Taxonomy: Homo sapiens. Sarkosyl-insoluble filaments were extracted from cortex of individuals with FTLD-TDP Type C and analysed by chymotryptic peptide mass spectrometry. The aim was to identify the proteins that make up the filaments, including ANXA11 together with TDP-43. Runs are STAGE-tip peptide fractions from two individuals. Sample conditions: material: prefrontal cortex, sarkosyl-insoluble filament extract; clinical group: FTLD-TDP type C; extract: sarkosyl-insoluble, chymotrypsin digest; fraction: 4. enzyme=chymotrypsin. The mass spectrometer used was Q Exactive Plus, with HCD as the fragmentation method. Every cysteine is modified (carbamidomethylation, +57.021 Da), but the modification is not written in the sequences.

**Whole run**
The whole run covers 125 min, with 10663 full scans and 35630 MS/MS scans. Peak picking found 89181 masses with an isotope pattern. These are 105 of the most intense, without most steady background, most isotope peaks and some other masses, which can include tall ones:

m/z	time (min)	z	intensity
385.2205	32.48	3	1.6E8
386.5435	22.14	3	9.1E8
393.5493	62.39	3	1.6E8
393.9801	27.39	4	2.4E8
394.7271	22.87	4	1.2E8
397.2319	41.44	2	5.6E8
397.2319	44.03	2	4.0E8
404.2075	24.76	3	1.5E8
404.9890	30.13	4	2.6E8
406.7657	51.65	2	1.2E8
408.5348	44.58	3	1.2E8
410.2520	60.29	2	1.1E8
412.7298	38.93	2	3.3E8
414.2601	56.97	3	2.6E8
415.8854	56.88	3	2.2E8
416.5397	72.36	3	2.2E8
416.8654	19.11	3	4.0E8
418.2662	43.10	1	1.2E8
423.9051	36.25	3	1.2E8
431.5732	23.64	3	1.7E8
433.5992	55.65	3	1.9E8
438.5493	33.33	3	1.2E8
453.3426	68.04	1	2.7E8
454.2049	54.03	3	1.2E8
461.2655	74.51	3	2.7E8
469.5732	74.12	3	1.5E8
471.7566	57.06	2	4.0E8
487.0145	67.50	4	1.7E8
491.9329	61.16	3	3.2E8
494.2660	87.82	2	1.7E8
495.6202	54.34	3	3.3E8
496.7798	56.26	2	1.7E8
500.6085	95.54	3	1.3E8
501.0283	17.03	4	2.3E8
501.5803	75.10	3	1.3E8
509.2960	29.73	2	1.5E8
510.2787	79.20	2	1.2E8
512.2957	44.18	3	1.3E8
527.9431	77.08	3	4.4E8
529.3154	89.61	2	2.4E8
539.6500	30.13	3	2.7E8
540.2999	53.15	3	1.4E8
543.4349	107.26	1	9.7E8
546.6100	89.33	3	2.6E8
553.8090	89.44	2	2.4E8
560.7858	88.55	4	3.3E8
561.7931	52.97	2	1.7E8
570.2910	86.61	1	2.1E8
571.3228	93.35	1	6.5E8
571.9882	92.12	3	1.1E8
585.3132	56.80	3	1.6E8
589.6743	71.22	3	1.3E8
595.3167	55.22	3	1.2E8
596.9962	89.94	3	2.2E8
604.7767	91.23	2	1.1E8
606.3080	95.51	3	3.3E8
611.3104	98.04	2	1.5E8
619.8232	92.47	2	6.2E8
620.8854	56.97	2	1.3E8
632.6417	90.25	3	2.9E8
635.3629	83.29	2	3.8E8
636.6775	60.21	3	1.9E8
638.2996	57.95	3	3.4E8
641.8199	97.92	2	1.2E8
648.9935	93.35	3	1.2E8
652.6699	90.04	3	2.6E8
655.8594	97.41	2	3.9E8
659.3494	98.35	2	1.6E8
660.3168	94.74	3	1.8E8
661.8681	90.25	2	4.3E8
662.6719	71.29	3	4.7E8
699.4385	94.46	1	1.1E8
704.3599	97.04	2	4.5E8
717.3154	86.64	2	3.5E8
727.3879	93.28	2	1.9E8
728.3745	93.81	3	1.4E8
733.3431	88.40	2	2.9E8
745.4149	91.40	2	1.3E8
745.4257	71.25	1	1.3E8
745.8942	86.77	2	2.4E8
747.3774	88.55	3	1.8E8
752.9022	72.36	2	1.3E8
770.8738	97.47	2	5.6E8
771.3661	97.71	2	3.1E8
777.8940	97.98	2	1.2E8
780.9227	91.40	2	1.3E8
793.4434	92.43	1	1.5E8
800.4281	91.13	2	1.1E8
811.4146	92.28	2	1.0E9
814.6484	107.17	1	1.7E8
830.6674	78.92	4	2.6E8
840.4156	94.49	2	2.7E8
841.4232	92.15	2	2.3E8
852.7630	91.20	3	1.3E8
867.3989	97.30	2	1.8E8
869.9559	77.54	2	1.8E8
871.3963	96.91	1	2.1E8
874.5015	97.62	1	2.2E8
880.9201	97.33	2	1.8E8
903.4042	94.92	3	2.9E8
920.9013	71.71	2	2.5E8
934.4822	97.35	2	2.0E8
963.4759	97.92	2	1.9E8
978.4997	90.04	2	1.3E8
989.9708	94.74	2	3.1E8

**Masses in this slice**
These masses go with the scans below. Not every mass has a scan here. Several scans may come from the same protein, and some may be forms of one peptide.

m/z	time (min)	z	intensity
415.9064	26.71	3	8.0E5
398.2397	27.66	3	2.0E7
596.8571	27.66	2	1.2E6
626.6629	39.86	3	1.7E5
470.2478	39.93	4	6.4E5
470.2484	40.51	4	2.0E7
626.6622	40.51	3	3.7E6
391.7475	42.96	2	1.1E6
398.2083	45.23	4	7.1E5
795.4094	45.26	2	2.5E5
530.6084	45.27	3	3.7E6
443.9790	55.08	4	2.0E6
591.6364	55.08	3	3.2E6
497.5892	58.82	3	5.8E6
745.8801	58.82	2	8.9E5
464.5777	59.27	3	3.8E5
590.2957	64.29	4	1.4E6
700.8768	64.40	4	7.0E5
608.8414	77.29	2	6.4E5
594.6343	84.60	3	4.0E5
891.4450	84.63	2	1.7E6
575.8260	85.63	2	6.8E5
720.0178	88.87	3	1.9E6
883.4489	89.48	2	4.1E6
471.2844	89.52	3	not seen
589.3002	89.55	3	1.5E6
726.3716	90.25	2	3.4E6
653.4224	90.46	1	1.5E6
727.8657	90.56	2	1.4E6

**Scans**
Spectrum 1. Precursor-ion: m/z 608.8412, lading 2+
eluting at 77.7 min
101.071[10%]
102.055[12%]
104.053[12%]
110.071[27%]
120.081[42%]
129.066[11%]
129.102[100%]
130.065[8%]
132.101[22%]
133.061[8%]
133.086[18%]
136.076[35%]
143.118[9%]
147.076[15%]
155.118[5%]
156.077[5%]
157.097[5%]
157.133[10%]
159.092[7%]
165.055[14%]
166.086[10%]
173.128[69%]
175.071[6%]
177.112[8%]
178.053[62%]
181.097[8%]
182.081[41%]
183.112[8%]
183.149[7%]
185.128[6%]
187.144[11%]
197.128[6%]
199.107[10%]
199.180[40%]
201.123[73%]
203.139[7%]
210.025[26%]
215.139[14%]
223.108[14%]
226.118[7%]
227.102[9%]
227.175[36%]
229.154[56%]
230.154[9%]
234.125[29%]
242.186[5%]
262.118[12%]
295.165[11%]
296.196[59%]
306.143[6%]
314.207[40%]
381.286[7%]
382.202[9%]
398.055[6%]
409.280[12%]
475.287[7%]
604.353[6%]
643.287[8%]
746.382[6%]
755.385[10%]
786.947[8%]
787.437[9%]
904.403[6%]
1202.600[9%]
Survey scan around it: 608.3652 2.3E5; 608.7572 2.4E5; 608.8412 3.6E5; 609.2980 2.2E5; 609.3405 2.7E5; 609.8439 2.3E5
Fragment annotation: -
Best hit: no confident match

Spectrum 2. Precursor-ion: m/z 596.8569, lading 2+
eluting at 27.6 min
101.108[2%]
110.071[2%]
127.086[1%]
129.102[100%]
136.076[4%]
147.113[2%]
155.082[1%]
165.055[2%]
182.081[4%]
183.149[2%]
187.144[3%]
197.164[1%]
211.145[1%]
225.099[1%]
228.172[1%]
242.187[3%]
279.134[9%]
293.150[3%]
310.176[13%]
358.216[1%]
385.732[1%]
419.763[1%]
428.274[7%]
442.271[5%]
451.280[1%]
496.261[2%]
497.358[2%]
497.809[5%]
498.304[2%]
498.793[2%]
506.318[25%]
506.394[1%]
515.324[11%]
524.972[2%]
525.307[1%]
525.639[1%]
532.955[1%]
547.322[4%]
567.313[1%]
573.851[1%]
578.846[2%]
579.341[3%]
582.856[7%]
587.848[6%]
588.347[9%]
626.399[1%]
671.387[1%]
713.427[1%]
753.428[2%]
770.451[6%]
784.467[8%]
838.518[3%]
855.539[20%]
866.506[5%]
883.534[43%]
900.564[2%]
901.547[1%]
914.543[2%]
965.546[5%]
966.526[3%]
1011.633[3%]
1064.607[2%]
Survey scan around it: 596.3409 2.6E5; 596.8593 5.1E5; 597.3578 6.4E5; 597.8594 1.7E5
Fragment annotation:
y1 182.081
y2 310.176
y5 567.313
y8 965.546
y9 1064.607
b2 228.172
b4 497.358
b5 626.399
b6 713.427
b7 770.451
b7^2 385.732
b8 883.534
b8^2 442.271
b9 1011.633
b9^2 506.318
y2-NH3 293.150
b2-NH3 211.145
b7-NH3 753.428
b8-NH3 866.506
b9-NH3^2 497.809
a1 101.108
a8 855.539
prec-H2O^2 587.848
prec-NH3^2 588.347
LK internal 242.187
VLRE internal 498.304
Y immonium 136.076
Best hit: KVLRESGLKY
ID confidence: secure, 99%
Close rivals: none

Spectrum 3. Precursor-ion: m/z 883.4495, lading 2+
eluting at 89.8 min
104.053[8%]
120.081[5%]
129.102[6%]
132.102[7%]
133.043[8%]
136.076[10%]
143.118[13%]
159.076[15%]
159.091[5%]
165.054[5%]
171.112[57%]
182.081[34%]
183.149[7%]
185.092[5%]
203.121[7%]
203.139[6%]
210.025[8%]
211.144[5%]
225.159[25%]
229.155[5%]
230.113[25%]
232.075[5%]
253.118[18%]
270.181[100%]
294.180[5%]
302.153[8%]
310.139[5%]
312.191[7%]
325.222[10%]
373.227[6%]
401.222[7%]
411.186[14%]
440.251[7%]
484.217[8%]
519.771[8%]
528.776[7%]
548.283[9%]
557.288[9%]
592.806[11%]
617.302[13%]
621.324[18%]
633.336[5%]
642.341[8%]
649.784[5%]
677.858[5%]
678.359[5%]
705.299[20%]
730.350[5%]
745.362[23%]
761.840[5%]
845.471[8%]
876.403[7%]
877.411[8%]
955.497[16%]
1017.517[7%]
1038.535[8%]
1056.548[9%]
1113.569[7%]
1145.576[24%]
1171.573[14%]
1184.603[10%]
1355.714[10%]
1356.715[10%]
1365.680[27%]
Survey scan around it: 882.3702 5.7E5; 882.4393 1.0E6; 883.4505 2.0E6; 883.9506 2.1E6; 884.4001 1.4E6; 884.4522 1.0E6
Fragment annotation:
y1 182.081
y2 253.118
y3 310.139
y4 411.186
y6 621.324
y11 1171.573
y13 1365.680
b2 171.112
b3 270.181
b4 401.222
b8 845.471
b10 1017.517
b11 1145.576
b13 1355.714
b13^2 678.359
a2 143.118
a4 373.227
TG internal 159.076
PL-CO internal 183.149
PL internal 211.144
TGA internal 230.113
PLT-H2O internal 294.180
AVM internal 302.153
PLT internal 312.191
QPLT internal 440.251
PPHIGD internal 617.302
M immonium 104.053
Y immonium 136.076
b13 13C 1356.715
Best hit: VAVMPPHIGDQPLTGAY
ID confidence: secure, 99%
Close rivals: none

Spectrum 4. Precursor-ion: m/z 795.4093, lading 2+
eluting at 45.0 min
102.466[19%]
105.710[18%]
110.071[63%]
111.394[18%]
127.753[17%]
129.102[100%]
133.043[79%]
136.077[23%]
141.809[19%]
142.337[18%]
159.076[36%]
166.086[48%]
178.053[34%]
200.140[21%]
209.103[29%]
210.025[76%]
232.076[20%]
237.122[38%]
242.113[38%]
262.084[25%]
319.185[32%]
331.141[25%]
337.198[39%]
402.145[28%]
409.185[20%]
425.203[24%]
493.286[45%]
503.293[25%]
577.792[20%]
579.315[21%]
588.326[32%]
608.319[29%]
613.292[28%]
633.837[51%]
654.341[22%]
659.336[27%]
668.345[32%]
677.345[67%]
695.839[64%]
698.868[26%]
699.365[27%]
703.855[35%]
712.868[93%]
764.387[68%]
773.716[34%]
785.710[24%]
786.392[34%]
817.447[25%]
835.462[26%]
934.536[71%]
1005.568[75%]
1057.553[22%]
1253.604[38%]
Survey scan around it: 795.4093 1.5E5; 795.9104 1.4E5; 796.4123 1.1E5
Fragment annotation:
y1 166.086
y2 237.122
y4 425.203
y12 1253.604
y13^2 695.839
b2 200.140
b3 337.198
b5 493.286
b6 608.319
b8 835.462
b9 934.536
b10 1005.568
b10^2 503.293
b12^2 633.837
b13^2 677.345
b14^2 712.868
b3-H2O 319.185
b13-H2O^2 668.345
b14-H2O^2 703.855
prec-H2O^2 786.392
SA internal 159.076
AH internal 209.103
AC internal 232.076
CT internal 262.084
VAC internal 331.141
HGVD internal 409.185
H immonium 110.071
C(cam) immonium 133.043
Best hit: KAHGVDKVVACTSAF
ID confidence: secure, 99%
Close rivals: none

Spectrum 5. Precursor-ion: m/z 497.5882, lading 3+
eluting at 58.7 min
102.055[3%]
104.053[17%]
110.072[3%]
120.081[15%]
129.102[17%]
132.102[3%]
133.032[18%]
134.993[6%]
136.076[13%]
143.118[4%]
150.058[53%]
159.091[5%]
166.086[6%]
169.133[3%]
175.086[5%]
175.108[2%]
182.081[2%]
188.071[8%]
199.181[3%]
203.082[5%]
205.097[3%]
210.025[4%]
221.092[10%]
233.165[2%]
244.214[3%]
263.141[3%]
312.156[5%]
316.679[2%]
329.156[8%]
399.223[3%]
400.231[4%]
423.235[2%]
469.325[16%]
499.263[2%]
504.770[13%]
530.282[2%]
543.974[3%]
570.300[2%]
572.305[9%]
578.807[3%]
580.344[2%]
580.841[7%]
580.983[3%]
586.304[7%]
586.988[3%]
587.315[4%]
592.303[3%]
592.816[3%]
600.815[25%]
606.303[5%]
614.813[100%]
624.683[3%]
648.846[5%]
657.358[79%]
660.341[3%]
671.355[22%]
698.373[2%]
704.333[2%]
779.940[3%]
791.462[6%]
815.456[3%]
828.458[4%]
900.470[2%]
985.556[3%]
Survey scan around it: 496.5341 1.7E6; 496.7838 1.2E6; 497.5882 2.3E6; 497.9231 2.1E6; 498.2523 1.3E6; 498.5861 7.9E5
Fragment annotation:
y1 150.058
y2 263.141
b3 329.156
b5 499.263
b6 570.300
b8^2 399.223
b11^2 504.770
b12^2 586.304
b13^2 614.813
b14^2 671.355
b13-NH3^2 606.303
GY internal 221.092
M immonium 104.053
Y immonium 136.076
Best hit: RGDGIAARGPGYGIM
ID confidence: secure, 99%
Close rivals: none

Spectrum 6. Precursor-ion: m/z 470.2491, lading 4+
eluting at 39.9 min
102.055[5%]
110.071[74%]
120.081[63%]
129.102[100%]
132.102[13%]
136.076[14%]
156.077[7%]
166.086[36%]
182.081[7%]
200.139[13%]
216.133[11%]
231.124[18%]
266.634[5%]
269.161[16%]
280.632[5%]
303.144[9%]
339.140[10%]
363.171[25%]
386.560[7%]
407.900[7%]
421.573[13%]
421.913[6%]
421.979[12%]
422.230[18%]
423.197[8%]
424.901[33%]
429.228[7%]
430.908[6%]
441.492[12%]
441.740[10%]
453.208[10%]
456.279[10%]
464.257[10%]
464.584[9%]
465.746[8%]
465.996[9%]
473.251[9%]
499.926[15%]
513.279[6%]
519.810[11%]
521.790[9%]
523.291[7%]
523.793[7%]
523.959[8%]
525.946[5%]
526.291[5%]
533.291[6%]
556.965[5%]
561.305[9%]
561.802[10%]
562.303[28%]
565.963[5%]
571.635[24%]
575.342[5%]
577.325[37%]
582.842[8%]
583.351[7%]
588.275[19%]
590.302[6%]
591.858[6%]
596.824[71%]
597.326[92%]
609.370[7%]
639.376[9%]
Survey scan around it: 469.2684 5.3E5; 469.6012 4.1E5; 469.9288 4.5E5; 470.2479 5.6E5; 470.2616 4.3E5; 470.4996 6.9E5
Fragment annotation:
y1 166.086
y2 303.144
y4 473.251
y5 588.275
y6^2 363.171
y16^4 441.492
b10^2 513.279
b11^2 577.325
b12^3 430.908
b15^3 525.946
b16^3 571.635
b3-H2O^2 156.077
prec-H2O^4 465.746
prec-NH3^4 465.996
HDLG internal 423.197
H immonium 110.071
F immonium 120.081
y16^4 13C 441.740
Best hit: DGRGPSRVISKHDLGHF
ID confidence: probable, 90%
Close rivals: none

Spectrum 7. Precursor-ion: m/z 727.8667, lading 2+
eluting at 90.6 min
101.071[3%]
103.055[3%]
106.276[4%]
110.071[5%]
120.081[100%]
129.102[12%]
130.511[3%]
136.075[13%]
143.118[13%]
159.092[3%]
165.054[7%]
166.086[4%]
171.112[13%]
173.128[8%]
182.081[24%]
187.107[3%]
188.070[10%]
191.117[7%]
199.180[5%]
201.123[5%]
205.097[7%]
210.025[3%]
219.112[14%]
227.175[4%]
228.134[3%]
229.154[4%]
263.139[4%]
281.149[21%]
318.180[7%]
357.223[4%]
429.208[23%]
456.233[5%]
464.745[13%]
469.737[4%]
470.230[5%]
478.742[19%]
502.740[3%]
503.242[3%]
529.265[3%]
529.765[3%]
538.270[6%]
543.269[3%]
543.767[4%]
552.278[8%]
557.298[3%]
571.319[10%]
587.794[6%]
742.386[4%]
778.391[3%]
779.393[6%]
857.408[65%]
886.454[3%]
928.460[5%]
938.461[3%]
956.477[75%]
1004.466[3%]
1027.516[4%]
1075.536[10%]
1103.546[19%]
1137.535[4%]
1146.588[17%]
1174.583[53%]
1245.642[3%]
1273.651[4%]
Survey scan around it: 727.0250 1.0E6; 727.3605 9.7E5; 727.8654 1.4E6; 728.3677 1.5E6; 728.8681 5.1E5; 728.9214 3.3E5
Fragment annotation:
y1 182.081
y2 281.149
b2 201.123
b3 357.223
b5 571.319
b7 742.386
b8 857.408
b8^2 429.208
b9 956.477
b9^2 478.742
b10 1103.546
b10^2 552.278
b11 1174.583
b11^2 587.794
b12 1273.651
y2-H2O 263.139
b9-H2O 938.461
b9-H2O^2 469.737
b9-NH3^2 470.230
b10-H2O^2 543.269
b10-NH3^2 543.767
a2 173.128
a11 1146.588
AV-CO internal 143.118
AV internal 171.112
FA-CO internal 191.117
FA internal 219.112
VFA internal 318.180
F immonium 120.081
Y immonium 136.075
Best hit: SIRVDGNDVFAVY
ID confidence: secure, 99%
Close rivals: none

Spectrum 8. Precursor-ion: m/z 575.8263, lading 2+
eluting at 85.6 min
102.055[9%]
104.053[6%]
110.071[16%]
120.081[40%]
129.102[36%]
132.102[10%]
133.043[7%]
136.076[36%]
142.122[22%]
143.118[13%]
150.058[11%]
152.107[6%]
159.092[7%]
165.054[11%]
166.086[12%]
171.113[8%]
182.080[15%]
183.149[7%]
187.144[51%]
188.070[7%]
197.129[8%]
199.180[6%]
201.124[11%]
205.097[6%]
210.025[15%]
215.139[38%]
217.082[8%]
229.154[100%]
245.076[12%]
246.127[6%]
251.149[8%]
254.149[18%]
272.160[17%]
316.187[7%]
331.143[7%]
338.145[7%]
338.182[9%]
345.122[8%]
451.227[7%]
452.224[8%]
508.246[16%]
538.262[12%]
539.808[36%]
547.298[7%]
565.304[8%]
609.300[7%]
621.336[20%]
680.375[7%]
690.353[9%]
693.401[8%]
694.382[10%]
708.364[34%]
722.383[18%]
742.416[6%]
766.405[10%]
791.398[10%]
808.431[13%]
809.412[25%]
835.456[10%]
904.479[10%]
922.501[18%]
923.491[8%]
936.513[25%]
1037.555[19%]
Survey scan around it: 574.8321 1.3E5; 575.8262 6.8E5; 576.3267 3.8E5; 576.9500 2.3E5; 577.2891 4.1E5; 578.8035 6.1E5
Fragment annotation:
y1 132.102
y2 229.154
y3 316.187
y7 766.405
y9 936.513
y10 1037.555
b2 215.139
b3 272.160
b7 722.383
b8 835.456
b9 922.501
b2-H2O 197.129
b3-H2O 254.149
b9-H2O 904.479
a2 187.144
a7 694.382
AEH internal 338.145
HLS internal 338.182
LAEH internal 451.227
E immonium 102.055
H immonium 110.071
Best hit: ITGLAEHLSPL
ID confidence: secure, 99%
Close rivals: none

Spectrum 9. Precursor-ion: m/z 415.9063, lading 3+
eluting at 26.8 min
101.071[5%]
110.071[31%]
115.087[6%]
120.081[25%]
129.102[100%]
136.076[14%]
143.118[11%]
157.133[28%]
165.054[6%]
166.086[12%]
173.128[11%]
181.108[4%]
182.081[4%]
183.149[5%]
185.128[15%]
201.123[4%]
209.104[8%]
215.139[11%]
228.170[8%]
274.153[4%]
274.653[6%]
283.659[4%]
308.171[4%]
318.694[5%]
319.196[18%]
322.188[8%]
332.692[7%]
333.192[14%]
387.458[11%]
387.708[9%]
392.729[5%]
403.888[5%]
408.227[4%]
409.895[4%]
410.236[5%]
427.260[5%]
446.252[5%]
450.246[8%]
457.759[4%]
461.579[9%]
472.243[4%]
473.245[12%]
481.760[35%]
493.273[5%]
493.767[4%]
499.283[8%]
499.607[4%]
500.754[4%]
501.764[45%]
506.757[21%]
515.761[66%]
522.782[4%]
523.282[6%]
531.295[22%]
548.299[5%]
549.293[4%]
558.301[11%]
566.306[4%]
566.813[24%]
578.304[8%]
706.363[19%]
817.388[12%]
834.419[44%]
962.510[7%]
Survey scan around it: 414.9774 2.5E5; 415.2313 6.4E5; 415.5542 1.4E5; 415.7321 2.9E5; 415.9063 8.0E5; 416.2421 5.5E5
Fragment annotation:
y1 166.086
y2 322.188
y3 450.246
y4 578.304
y5 706.363
y6 834.419
y7 962.510
y7^2 481.760
y8^2 531.295
y9^2 566.813
b2 185.128
y6-NH3 817.388
y7-NH3^2 473.245
y8-NH3^2 522.782
y9-NH3^2 558.301
a2 157.133
prec-NH3^3 410.236
Q immonium 101.071
F immonium 120.081
Best hit: LAVKQQQQRF
ID confidence: secure, 99%
Close rivals: none

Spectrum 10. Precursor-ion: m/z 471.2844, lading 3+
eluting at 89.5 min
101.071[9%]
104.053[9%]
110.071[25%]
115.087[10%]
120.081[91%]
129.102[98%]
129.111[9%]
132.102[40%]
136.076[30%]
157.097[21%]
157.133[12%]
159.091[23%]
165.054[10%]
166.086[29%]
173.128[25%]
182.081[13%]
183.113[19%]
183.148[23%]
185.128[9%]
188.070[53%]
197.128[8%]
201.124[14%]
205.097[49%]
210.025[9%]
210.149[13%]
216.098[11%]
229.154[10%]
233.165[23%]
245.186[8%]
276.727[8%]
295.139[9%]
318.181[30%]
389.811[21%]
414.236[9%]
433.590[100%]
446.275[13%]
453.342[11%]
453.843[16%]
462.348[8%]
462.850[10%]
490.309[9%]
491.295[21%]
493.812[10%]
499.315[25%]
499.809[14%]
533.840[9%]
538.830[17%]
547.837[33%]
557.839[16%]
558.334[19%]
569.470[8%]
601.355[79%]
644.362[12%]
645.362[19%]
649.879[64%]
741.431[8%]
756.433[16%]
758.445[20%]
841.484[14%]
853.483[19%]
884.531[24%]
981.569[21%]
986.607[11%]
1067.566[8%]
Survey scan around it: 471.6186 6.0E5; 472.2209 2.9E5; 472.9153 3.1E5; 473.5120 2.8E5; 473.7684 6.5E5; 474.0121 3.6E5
Fragment annotation:
y1 205.097
y2 318.181
y3 446.275
y8 986.607
y8^2 493.812
y9^2 557.839
y10^2 601.355
y11^2 649.879
y11^3 433.590
b10^2 547.837
b10-H2O^2 538.830
a2 183.148
Q immonium 101.071
W immonium 159.091
Best hit: LPSQVSRVVKLW
ID confidence: secure, 99%
Close rivals: none

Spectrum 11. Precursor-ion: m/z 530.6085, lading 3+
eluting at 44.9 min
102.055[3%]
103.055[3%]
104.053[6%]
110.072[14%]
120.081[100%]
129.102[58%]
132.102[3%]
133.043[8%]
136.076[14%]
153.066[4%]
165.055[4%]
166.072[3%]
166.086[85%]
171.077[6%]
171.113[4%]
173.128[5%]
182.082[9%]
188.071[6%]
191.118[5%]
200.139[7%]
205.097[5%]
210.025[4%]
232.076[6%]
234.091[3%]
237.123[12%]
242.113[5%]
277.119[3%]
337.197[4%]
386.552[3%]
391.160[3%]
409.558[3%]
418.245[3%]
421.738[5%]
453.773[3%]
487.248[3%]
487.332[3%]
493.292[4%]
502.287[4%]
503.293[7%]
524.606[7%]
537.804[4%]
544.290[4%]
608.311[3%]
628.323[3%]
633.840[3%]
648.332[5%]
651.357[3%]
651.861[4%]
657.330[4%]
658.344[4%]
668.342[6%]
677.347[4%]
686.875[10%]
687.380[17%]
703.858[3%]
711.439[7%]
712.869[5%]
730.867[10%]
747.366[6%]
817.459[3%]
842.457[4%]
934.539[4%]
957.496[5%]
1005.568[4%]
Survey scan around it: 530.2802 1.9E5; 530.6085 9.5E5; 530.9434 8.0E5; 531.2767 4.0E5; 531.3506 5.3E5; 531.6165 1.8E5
Same neutral mass as scan 4, in a different charge state and at about the same time. The peaks in common include that scan's b9, b10, b10^2, b12^2, b13^2, b14^2, y1 and y2.
Fragment annotation:
y1 166.086
y2 237.123
b2 200.139
b3 337.197
b5 493.292
b6 608.311
b8^2 418.245
b9 934.539
b10 1005.568
b10^2 503.293
b12^2 633.840
b13^2 677.347
b14^2 712.869
b8-H2O 817.459
b13-H2O^2 668.342
b14-H2O^2 703.858
prec-H2O^3 524.606
VA internal 171.113
AC internal 232.076
H immonium 110.072
F immonium 120.081
C(cam) immonium 133.043
Best hit: KAHGVDKVVACTSAF
ID confidence: secure, 99%
Close rivals: none

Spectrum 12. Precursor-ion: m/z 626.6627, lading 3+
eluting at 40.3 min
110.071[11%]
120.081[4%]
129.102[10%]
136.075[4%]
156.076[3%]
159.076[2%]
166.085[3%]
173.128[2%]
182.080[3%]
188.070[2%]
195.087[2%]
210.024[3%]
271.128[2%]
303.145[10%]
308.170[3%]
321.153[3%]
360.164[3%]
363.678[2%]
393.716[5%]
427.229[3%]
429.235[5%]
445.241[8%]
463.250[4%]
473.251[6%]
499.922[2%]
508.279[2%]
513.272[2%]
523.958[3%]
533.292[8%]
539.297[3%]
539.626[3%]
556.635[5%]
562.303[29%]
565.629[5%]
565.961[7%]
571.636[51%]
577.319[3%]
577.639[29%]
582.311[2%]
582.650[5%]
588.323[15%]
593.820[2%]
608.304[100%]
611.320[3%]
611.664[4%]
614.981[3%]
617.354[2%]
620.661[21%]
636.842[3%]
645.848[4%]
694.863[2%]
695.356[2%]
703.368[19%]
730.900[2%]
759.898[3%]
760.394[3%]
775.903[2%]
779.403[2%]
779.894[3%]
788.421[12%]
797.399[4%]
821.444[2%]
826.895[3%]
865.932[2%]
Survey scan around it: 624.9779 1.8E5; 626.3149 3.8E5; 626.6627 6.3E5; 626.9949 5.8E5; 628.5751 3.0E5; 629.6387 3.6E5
Same neutral mass as scan 6, in a different charge state and at about the same time. The peaks in common include that scan's b10^2, b11^2, y1, y2 and y4.
Fragment annotation:
y1 166.085
y2 303.145
y3 360.164
y4 473.251
b7^2 363.678
b10^2 513.272
b11^2 577.319
b12^2 645.848
b13^2 703.368
b14^2 759.898
b15^2 788.421
b3-H2O^2 156.076
b12-H2O^2 636.842
b13-NH3^2 694.863
b15-H2O^2 779.403
b15-NH3^2 779.894
prec-H2O^3 620.661
LGH internal 308.170
H immonium 110.071
F immonium 120.081
b14^2 13C 760.394
Best hit: DGRGPSRVISKHDLGHF
ID confidence: probable, 90%
Close rivals: none

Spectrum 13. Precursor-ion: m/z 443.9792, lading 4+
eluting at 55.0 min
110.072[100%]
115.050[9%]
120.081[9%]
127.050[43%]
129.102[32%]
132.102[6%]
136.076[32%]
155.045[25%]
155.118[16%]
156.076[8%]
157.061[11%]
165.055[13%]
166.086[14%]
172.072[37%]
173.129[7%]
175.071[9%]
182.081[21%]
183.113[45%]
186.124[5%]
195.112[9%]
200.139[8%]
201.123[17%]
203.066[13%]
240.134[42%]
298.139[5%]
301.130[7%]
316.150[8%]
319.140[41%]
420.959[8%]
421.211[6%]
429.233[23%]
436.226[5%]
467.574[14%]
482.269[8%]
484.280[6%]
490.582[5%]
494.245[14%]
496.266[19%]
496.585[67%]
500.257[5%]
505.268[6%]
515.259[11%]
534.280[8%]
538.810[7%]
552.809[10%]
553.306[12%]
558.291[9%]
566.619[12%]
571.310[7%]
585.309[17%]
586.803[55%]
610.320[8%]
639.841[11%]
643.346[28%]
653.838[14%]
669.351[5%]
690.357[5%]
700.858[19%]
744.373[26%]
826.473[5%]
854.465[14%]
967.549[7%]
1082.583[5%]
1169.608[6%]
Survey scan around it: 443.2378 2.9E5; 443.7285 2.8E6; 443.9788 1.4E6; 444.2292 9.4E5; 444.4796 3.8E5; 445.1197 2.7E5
Fragment annotation:
y1 182.081
y2 319.140
y4 515.259
y8^2 494.245
y9^2 558.291
y10^2 586.803
y11^2 643.346
y11^3 429.233
y12^2 700.858
y12^3 467.574
y13^2 744.373
y13^3 496.585
y14^3 534.280
b2 172.072
y2-H2O 301.130
b2-NH3 155.045
IS-CO internal 173.129
SD-CO internal 175.071
IS-H2O internal 183.113
GK internal 186.124
IS internal 201.123
SD internal 203.066
ISD-H2O internal 298.139
ISD internal 316.150
H immonium 110.072
Y immonium 136.076
Best hit: GNISDLGKGRQMPVHY as its M+1 isotope
ID confidence: secure, 99%
Close rivals: none

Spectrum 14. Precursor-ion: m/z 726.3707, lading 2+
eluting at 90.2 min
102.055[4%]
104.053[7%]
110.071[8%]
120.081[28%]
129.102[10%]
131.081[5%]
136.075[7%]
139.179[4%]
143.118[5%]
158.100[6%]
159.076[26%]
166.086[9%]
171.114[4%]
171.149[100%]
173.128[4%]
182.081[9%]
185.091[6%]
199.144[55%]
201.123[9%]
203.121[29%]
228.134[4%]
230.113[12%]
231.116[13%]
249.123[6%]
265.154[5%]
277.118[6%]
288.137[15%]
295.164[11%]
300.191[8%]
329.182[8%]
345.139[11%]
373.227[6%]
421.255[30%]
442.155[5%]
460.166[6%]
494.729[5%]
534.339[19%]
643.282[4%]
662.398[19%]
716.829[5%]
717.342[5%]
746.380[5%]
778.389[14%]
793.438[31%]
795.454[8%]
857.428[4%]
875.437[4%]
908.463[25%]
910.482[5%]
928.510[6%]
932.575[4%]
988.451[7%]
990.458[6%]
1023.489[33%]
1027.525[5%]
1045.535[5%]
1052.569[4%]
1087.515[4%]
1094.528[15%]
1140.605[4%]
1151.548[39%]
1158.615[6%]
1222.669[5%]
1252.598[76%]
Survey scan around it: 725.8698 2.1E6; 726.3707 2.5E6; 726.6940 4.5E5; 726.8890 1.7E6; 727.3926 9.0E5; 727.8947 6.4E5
Fragment annotation:
y1 166.086
y2 265.154
y3 421.255
y4 534.339
y5 662.398
y6 793.438
y7 908.463
y8 1023.489
y9 1094.528
y10 1151.548
y11 1252.598
b2 199.144
b3 300.191
a2 171.149
TG-CO internal 131.081
TG internal 159.076
VT-CO internal 173.128
VT internal 201.123
TGA internal 230.113
VTGA internal 329.182
TGAD internal 345.139
M immonium 104.053
F immonium 120.081
Best hit: VVTGADDMQIRVF as its M+1 isotope
ID confidence: secure, 99%
Close rivals: none

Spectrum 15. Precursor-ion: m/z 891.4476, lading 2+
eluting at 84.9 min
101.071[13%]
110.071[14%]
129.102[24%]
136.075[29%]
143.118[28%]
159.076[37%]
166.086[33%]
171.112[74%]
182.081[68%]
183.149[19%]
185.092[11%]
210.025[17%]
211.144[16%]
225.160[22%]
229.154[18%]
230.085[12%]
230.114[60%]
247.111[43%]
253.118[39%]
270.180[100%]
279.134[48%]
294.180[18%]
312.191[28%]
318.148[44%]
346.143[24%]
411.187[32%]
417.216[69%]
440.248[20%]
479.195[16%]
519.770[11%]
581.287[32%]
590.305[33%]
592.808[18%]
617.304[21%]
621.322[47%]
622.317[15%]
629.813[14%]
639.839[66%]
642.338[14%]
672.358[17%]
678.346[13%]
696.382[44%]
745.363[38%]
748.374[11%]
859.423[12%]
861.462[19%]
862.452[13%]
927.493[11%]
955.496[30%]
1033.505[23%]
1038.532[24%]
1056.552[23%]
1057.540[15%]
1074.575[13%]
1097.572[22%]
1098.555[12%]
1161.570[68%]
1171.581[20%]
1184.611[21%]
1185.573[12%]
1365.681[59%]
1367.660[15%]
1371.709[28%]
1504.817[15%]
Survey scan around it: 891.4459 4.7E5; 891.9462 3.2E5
Compared with scan 3, this peptide measures about 16.00 Da heavier. Shared peaks include scan 3's b2, b3, y1, y2, y4, y6, y11 and y13. Shifted by that mass: scan 3's b4 to 417.216, b8 to 861.462, b10 to 1033.505, b11 to 1161.570, b13 to 1371.709.
Fragment annotation:
y1 182.081
y2 253.118
y4 411.187
y6 621.322
y11 1171.581
y13 1365.681
b2 171.112
b3 270.180
b4 417.216
b7 748.374
b8 861.462
b10 1033.505
b11 1161.570
b11^2 581.287
b12^2 629.813
b13 1371.709
b11-CH4SO 1097.572
a2 143.118
TG internal 159.076
PL-CO internal 183.149
PL internal 211.144
TGA internal 230.114
VM[Oxidation] internal 247.111
PLT-H2O internal 294.180
PLT internal 312.191
AVM[Oxidation] internal 318.148
QPLT internal 440.248
PPHIGD internal 617.304
Q immonium 101.071
H immonium 110.071
Y immonium 136.075
Best hit: VAVM[Oxidation]PPHIGDQPLTGAY
ID confidence: secure, 99%
Close rivals: none

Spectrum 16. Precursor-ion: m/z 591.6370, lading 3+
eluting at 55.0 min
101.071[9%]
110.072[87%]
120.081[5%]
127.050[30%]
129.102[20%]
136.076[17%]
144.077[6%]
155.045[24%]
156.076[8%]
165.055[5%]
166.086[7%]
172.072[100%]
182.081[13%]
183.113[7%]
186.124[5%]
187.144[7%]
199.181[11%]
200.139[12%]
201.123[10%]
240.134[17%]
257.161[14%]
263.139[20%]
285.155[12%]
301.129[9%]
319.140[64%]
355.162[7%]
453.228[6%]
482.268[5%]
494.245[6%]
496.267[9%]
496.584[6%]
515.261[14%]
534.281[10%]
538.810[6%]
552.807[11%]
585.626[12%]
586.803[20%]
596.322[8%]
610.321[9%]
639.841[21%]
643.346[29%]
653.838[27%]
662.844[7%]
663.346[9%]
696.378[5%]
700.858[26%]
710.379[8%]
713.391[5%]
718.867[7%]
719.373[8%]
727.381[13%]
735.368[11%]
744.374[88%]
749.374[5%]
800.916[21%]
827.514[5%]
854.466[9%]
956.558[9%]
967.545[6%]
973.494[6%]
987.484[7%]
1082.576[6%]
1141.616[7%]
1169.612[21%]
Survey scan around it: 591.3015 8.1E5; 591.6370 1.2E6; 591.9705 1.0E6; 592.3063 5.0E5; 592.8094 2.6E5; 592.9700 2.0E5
Fragment annotation:
y1 182.081
y2 319.140
y4 515.261
y8 987.484
y8^2 494.245
y10^2 586.803
y11^2 643.346
y12^2 700.858
y13^2 744.374
y13^3 496.584
y14^2 800.916
y14^3 534.281
b2 172.072
b3 285.155
b14^2 727.381
y2-H2O 301.129
y13-H2O^2 735.368
b2-NH3 155.045
b4-NH3 355.162
b14-NH3^2 718.867
a2 144.077
a3 257.161
prec-NH3^3 585.626
IS-H2O internal 183.113
GK internal 186.124
IS internal 201.123
Q immonium 101.071
H immonium 110.072
Y immonium 136.076
b14-NH3^2 13C 719.373
Best hit: GNISDLGKGRQMPVHY as its M+1 isotope
ID confidence: secure, 99%
Close rivals: none

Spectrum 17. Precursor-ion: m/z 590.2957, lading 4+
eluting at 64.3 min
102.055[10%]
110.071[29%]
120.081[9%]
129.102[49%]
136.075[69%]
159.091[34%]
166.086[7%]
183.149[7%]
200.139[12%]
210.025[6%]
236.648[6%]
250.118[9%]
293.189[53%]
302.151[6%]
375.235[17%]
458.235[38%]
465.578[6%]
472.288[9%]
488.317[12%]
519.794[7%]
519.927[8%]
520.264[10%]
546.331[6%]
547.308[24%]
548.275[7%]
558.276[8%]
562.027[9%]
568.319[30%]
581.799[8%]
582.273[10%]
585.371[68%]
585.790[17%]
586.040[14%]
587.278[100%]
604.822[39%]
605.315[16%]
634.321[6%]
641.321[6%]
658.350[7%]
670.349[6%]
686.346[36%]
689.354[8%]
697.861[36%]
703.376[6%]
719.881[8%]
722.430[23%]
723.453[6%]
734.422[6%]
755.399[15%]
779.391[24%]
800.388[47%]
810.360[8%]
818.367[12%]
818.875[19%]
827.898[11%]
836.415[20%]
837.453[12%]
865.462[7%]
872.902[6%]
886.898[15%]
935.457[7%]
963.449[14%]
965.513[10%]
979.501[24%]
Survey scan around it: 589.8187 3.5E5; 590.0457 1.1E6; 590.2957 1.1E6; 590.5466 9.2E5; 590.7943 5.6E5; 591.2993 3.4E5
Fragment annotation:
y3 375.235
y4 488.317
y5 585.371
y5^2 293.189
y6 722.430
y7 837.453
y8 965.513
y9^2 547.308
y10^2 604.822
y11^2 697.861
y11^3 465.578
y12^2 779.391
y12^3 519.927
y13^2 836.415
b4 458.235
b5 587.278
b6 686.346
b7 800.388
b8 963.449
b13^2 818.367
b14^2 886.898
y11-NH3^2 689.354
y13-NH3^2 827.898
a6 658.350
a8 935.457
prec-NH3^4 585.790
E immonium 102.055
H immonium 110.071
Y immonium 136.075
W immonium 159.091
y12^3 13C 520.264
prec-NH3^4 13C 586.040
b13^2 13C 818.875
Best hit: RSVDEVNYWDKQDHPISRL as its M+1 isotope
ID confidence: secure, 99%
Close rivals: none

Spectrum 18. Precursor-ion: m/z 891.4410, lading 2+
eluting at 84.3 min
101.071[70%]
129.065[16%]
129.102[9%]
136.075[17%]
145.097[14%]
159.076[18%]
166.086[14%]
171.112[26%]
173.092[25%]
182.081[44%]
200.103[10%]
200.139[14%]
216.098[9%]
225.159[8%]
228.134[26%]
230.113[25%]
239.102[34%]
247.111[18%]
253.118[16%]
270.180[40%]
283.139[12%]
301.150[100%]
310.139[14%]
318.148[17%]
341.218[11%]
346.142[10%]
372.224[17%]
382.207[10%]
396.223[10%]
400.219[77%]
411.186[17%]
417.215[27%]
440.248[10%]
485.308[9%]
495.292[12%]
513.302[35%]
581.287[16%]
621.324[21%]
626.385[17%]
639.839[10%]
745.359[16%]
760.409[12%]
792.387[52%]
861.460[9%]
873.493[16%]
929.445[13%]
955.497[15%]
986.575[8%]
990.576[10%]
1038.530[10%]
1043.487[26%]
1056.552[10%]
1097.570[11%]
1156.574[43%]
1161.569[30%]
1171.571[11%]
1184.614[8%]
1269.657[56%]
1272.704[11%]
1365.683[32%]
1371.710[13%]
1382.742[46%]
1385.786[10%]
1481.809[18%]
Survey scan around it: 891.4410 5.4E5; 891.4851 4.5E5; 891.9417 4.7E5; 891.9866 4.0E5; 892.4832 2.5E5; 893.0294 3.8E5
Same precursor as scan 15. Shared peaks include scan 15's b11^2, b13, y1, y2, y4, y6, y11 and y13.
Fragment annotation:
y1 182.081
y2 253.118
y3 310.139
y4 411.186
y6 621.324
y11 1171.571
y13 1365.683
b2 171.112
b3 270.180
b4 417.215
b8 861.460
b11 1161.569
b11^2 581.287
b13 1371.710
b11-CH4SO 1097.570
TGA internal 230.113
AVM[Oxidation] internal 318.148
QPLT internal 440.248
Q immonium 101.071
Y immonium 136.075
Best hit: VAVM[Oxidation]PPHIGDQPLTGAY
ID confidence: probable, 90%
Close rivals: none
Another precursor seems to contribute: TAQVIILNHPGQISAGY, charge 2, m/z 891.48; its peaks: b2 173.092, y2 239.102, b3 301.150, b4 400.219, b5 513.302, b6 626.385, y8 792.387, y9 929.445, b9 990.576, y10 1043.487, y11 1156.574, y12 1269.657, b12 1272.704, y13 1382.742, b13 1385.786, y14 1481.809

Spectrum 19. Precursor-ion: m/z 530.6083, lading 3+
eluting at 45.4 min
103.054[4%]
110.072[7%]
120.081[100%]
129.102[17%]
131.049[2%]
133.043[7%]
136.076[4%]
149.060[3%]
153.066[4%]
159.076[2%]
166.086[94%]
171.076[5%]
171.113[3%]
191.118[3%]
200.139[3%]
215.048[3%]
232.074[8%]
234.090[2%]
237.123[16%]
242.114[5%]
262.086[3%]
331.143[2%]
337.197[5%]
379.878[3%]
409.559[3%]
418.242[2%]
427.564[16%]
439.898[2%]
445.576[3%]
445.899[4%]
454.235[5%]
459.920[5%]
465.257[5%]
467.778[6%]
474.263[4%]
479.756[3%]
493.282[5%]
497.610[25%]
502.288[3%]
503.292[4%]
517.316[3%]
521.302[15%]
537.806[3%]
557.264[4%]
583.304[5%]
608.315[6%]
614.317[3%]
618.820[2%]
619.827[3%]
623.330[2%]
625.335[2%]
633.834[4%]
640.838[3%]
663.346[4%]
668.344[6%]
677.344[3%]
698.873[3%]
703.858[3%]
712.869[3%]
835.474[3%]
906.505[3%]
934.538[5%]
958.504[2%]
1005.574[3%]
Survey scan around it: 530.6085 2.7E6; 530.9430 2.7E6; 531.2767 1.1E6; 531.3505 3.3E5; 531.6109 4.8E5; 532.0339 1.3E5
The same precursor as scan 11. The peaks in common include that scan's b9, b10, b10^2, b12^2, b13^2, b14^2, y1 and y2.
Fragment annotation:
y1 166.086
y2 237.123
b2 200.139
b3 337.197
b5 493.282
b6 608.315
b8 835.474
b8^2 418.242
b9 934.538
b9^2 467.778
b10 1005.574
b10^2 503.292
b11^2 583.304
b12^2 633.834
b13^2 677.344
b14^2 712.869
b13-H2O^2 668.344
b14-H2O^2 703.858
SA internal 159.076
VA internal 171.113
AC internal 232.074
CT-CO internal 234.090
CT internal 262.086
VAC internal 331.143
H immonium 110.072
F immonium 120.081
C(cam) immonium 133.043
Best hit: KAHGVDKVVACTSAF
ID confidence: secure, 99%
Close rivals: none

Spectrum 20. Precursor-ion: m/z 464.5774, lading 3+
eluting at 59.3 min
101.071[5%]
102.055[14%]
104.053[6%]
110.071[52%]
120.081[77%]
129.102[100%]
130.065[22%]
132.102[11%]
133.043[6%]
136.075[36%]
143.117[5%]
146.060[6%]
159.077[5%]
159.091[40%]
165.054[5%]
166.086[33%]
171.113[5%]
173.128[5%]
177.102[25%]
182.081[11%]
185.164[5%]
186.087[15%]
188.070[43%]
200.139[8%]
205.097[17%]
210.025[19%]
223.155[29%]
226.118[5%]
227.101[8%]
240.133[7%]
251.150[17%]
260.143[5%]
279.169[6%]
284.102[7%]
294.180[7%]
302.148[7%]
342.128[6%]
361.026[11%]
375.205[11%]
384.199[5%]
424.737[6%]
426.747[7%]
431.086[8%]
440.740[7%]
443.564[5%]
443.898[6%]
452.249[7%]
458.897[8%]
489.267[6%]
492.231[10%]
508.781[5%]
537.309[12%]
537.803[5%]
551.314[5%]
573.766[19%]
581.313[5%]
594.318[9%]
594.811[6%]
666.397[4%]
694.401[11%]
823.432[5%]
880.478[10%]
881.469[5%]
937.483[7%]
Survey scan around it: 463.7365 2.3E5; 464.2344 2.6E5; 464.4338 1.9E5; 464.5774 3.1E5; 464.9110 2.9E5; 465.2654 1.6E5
Fragment annotation:
y1 205.097
b2 251.150
b4^2 240.133
b6^2 375.205
b7^2 424.737
b9^2 508.781
b11^2 594.318
a2 223.155
prec-NH3^3 458.897
PAG internal 226.118
E immonium 102.055
H immonium 110.071
W immonium 159.091
Best hit: HIEVNRVPAGNW
ID confidence: secure, 99%
Close rivals: none

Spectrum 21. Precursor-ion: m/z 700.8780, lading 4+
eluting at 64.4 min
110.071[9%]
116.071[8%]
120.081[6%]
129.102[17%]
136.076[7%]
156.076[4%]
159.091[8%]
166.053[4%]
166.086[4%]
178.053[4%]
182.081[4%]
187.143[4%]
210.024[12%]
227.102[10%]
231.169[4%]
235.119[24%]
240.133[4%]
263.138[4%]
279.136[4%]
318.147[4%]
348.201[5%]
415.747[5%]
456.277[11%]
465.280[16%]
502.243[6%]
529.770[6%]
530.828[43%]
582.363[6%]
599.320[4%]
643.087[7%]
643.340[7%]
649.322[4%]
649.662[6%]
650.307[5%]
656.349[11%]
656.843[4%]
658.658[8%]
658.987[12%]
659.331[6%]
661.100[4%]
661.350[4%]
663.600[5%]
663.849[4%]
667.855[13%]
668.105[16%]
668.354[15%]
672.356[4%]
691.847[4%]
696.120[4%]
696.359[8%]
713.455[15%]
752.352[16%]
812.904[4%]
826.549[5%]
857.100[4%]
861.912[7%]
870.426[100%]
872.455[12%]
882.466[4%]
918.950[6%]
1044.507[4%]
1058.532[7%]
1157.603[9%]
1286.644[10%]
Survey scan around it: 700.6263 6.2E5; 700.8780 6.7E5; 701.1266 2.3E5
Fragment annotation:
y2 231.169
y6 713.455
y9^2 530.828
b4 502.243
b10^2 599.320
b11^2 656.349
b14^2 812.904
b15^2 870.426
b16^2 918.950
b17^3 658.658
b18^3 696.359
b2-NH3^2 120.081
b15-NH3^2 861.912
prec-H2O^4 696.120
PH internal 235.119
PHL internal 348.201
PKEKV internal 582.363
H immonium 110.071
b17^3 13C 658.987
Best hit: RVMDRQGQIINPSEDPHLPKEKVL as its M+1 isotope
ID confidence: probable, 90%
Close rivals: none

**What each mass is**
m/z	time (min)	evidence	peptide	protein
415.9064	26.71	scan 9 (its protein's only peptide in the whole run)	LAVKQQQQRF	EXOC1 (rests on one peptide)
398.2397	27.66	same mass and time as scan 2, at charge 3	KVLRESGLKY	BLVRB
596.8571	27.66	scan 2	KVLRESGLKY	BLVRB
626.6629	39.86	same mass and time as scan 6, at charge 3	DGRGPSRVISKHDLGHF	BLVRB
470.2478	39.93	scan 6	DGRGPSRVISKHDLGHF	BLVRB
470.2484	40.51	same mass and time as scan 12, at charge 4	DGRGPSRVISKHDLGHF	BLVRB
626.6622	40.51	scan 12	DGRGPSRVISKHDLGHF	BLVRB
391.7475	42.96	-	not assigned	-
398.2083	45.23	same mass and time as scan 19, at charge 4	KAHGVDKVVACTSAF	BLVRB
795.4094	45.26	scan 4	KAHGVDKVVACTSAF	BLVRB
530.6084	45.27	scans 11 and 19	KAHGVDKVVACTSAF	BLVRB
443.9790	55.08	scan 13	GNISDLGKGRQMPVHY as its M+1 isotope	BCKDHA
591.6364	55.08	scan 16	GNISDLGKGRQMPVHY as its M+1 isotope	BCKDHA
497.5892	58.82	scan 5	RGDGIAARGPGYGIM	BCKDHA
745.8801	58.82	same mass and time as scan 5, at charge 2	RGDGIAARGPGYGIM	BCKDHA
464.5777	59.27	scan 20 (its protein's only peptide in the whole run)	HIEVNRVPAGNW	EFTUD2 (rests on one peptide)
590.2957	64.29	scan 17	RSVDEVNYWDKQDHPISRL as its M+1 isotope	BCKDHA
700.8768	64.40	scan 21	RVMDRQGQIINPSEDPHLPKEKVL as its M+1 isotope	BCKDHA
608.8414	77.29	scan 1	not assigned	-
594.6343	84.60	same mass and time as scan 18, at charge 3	VAVM[Oxidation]PPHIGDQPLTGAY	BLVRB
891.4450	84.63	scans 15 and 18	VAVM[Oxidation]PPHIGDQPLTGAY	BLVRB
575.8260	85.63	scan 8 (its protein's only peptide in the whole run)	ITGLAEHLSPL	GAA (rests on one peptide)
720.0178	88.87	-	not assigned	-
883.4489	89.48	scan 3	VAVMPPHIGDQPLTGAY	BLVRB
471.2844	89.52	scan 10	LPSQVSRVVKLW	COPB2
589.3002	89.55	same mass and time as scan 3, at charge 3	VAVMPPHIGDQPLTGAY	BLVRB
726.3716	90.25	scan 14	VVTGADDMQIRVF as its M+1 isotope	COPB2
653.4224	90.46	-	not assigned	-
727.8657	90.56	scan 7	SIRVDGNDVFAVY	BCKDHA

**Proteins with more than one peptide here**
- Scans 2, 3, 4, 6, 11, 12, 15, 18 and 19: 4 peptides of Flavin reductase (NADPH) (BLVRB, P30043). These scans cover residues 99-113, 137-163 and 168-184 of its 206 residues.
- Scans 5, 7, 13, 16, 17 and 21: 5 peptides of 2-oxoisovalerate dehydrogenase subunit alpha, mitochondrial (BCKDHA, P12694). These scans cover residues 80-103, 180-195, 280-307 and 346-364 of its 445 residues.
- Scans 10 and 14: 2 peptides of Coatomer subunit beta' (COPB2, P35606). These scans cover residues 72-84 and 762-773 of its 906 residues.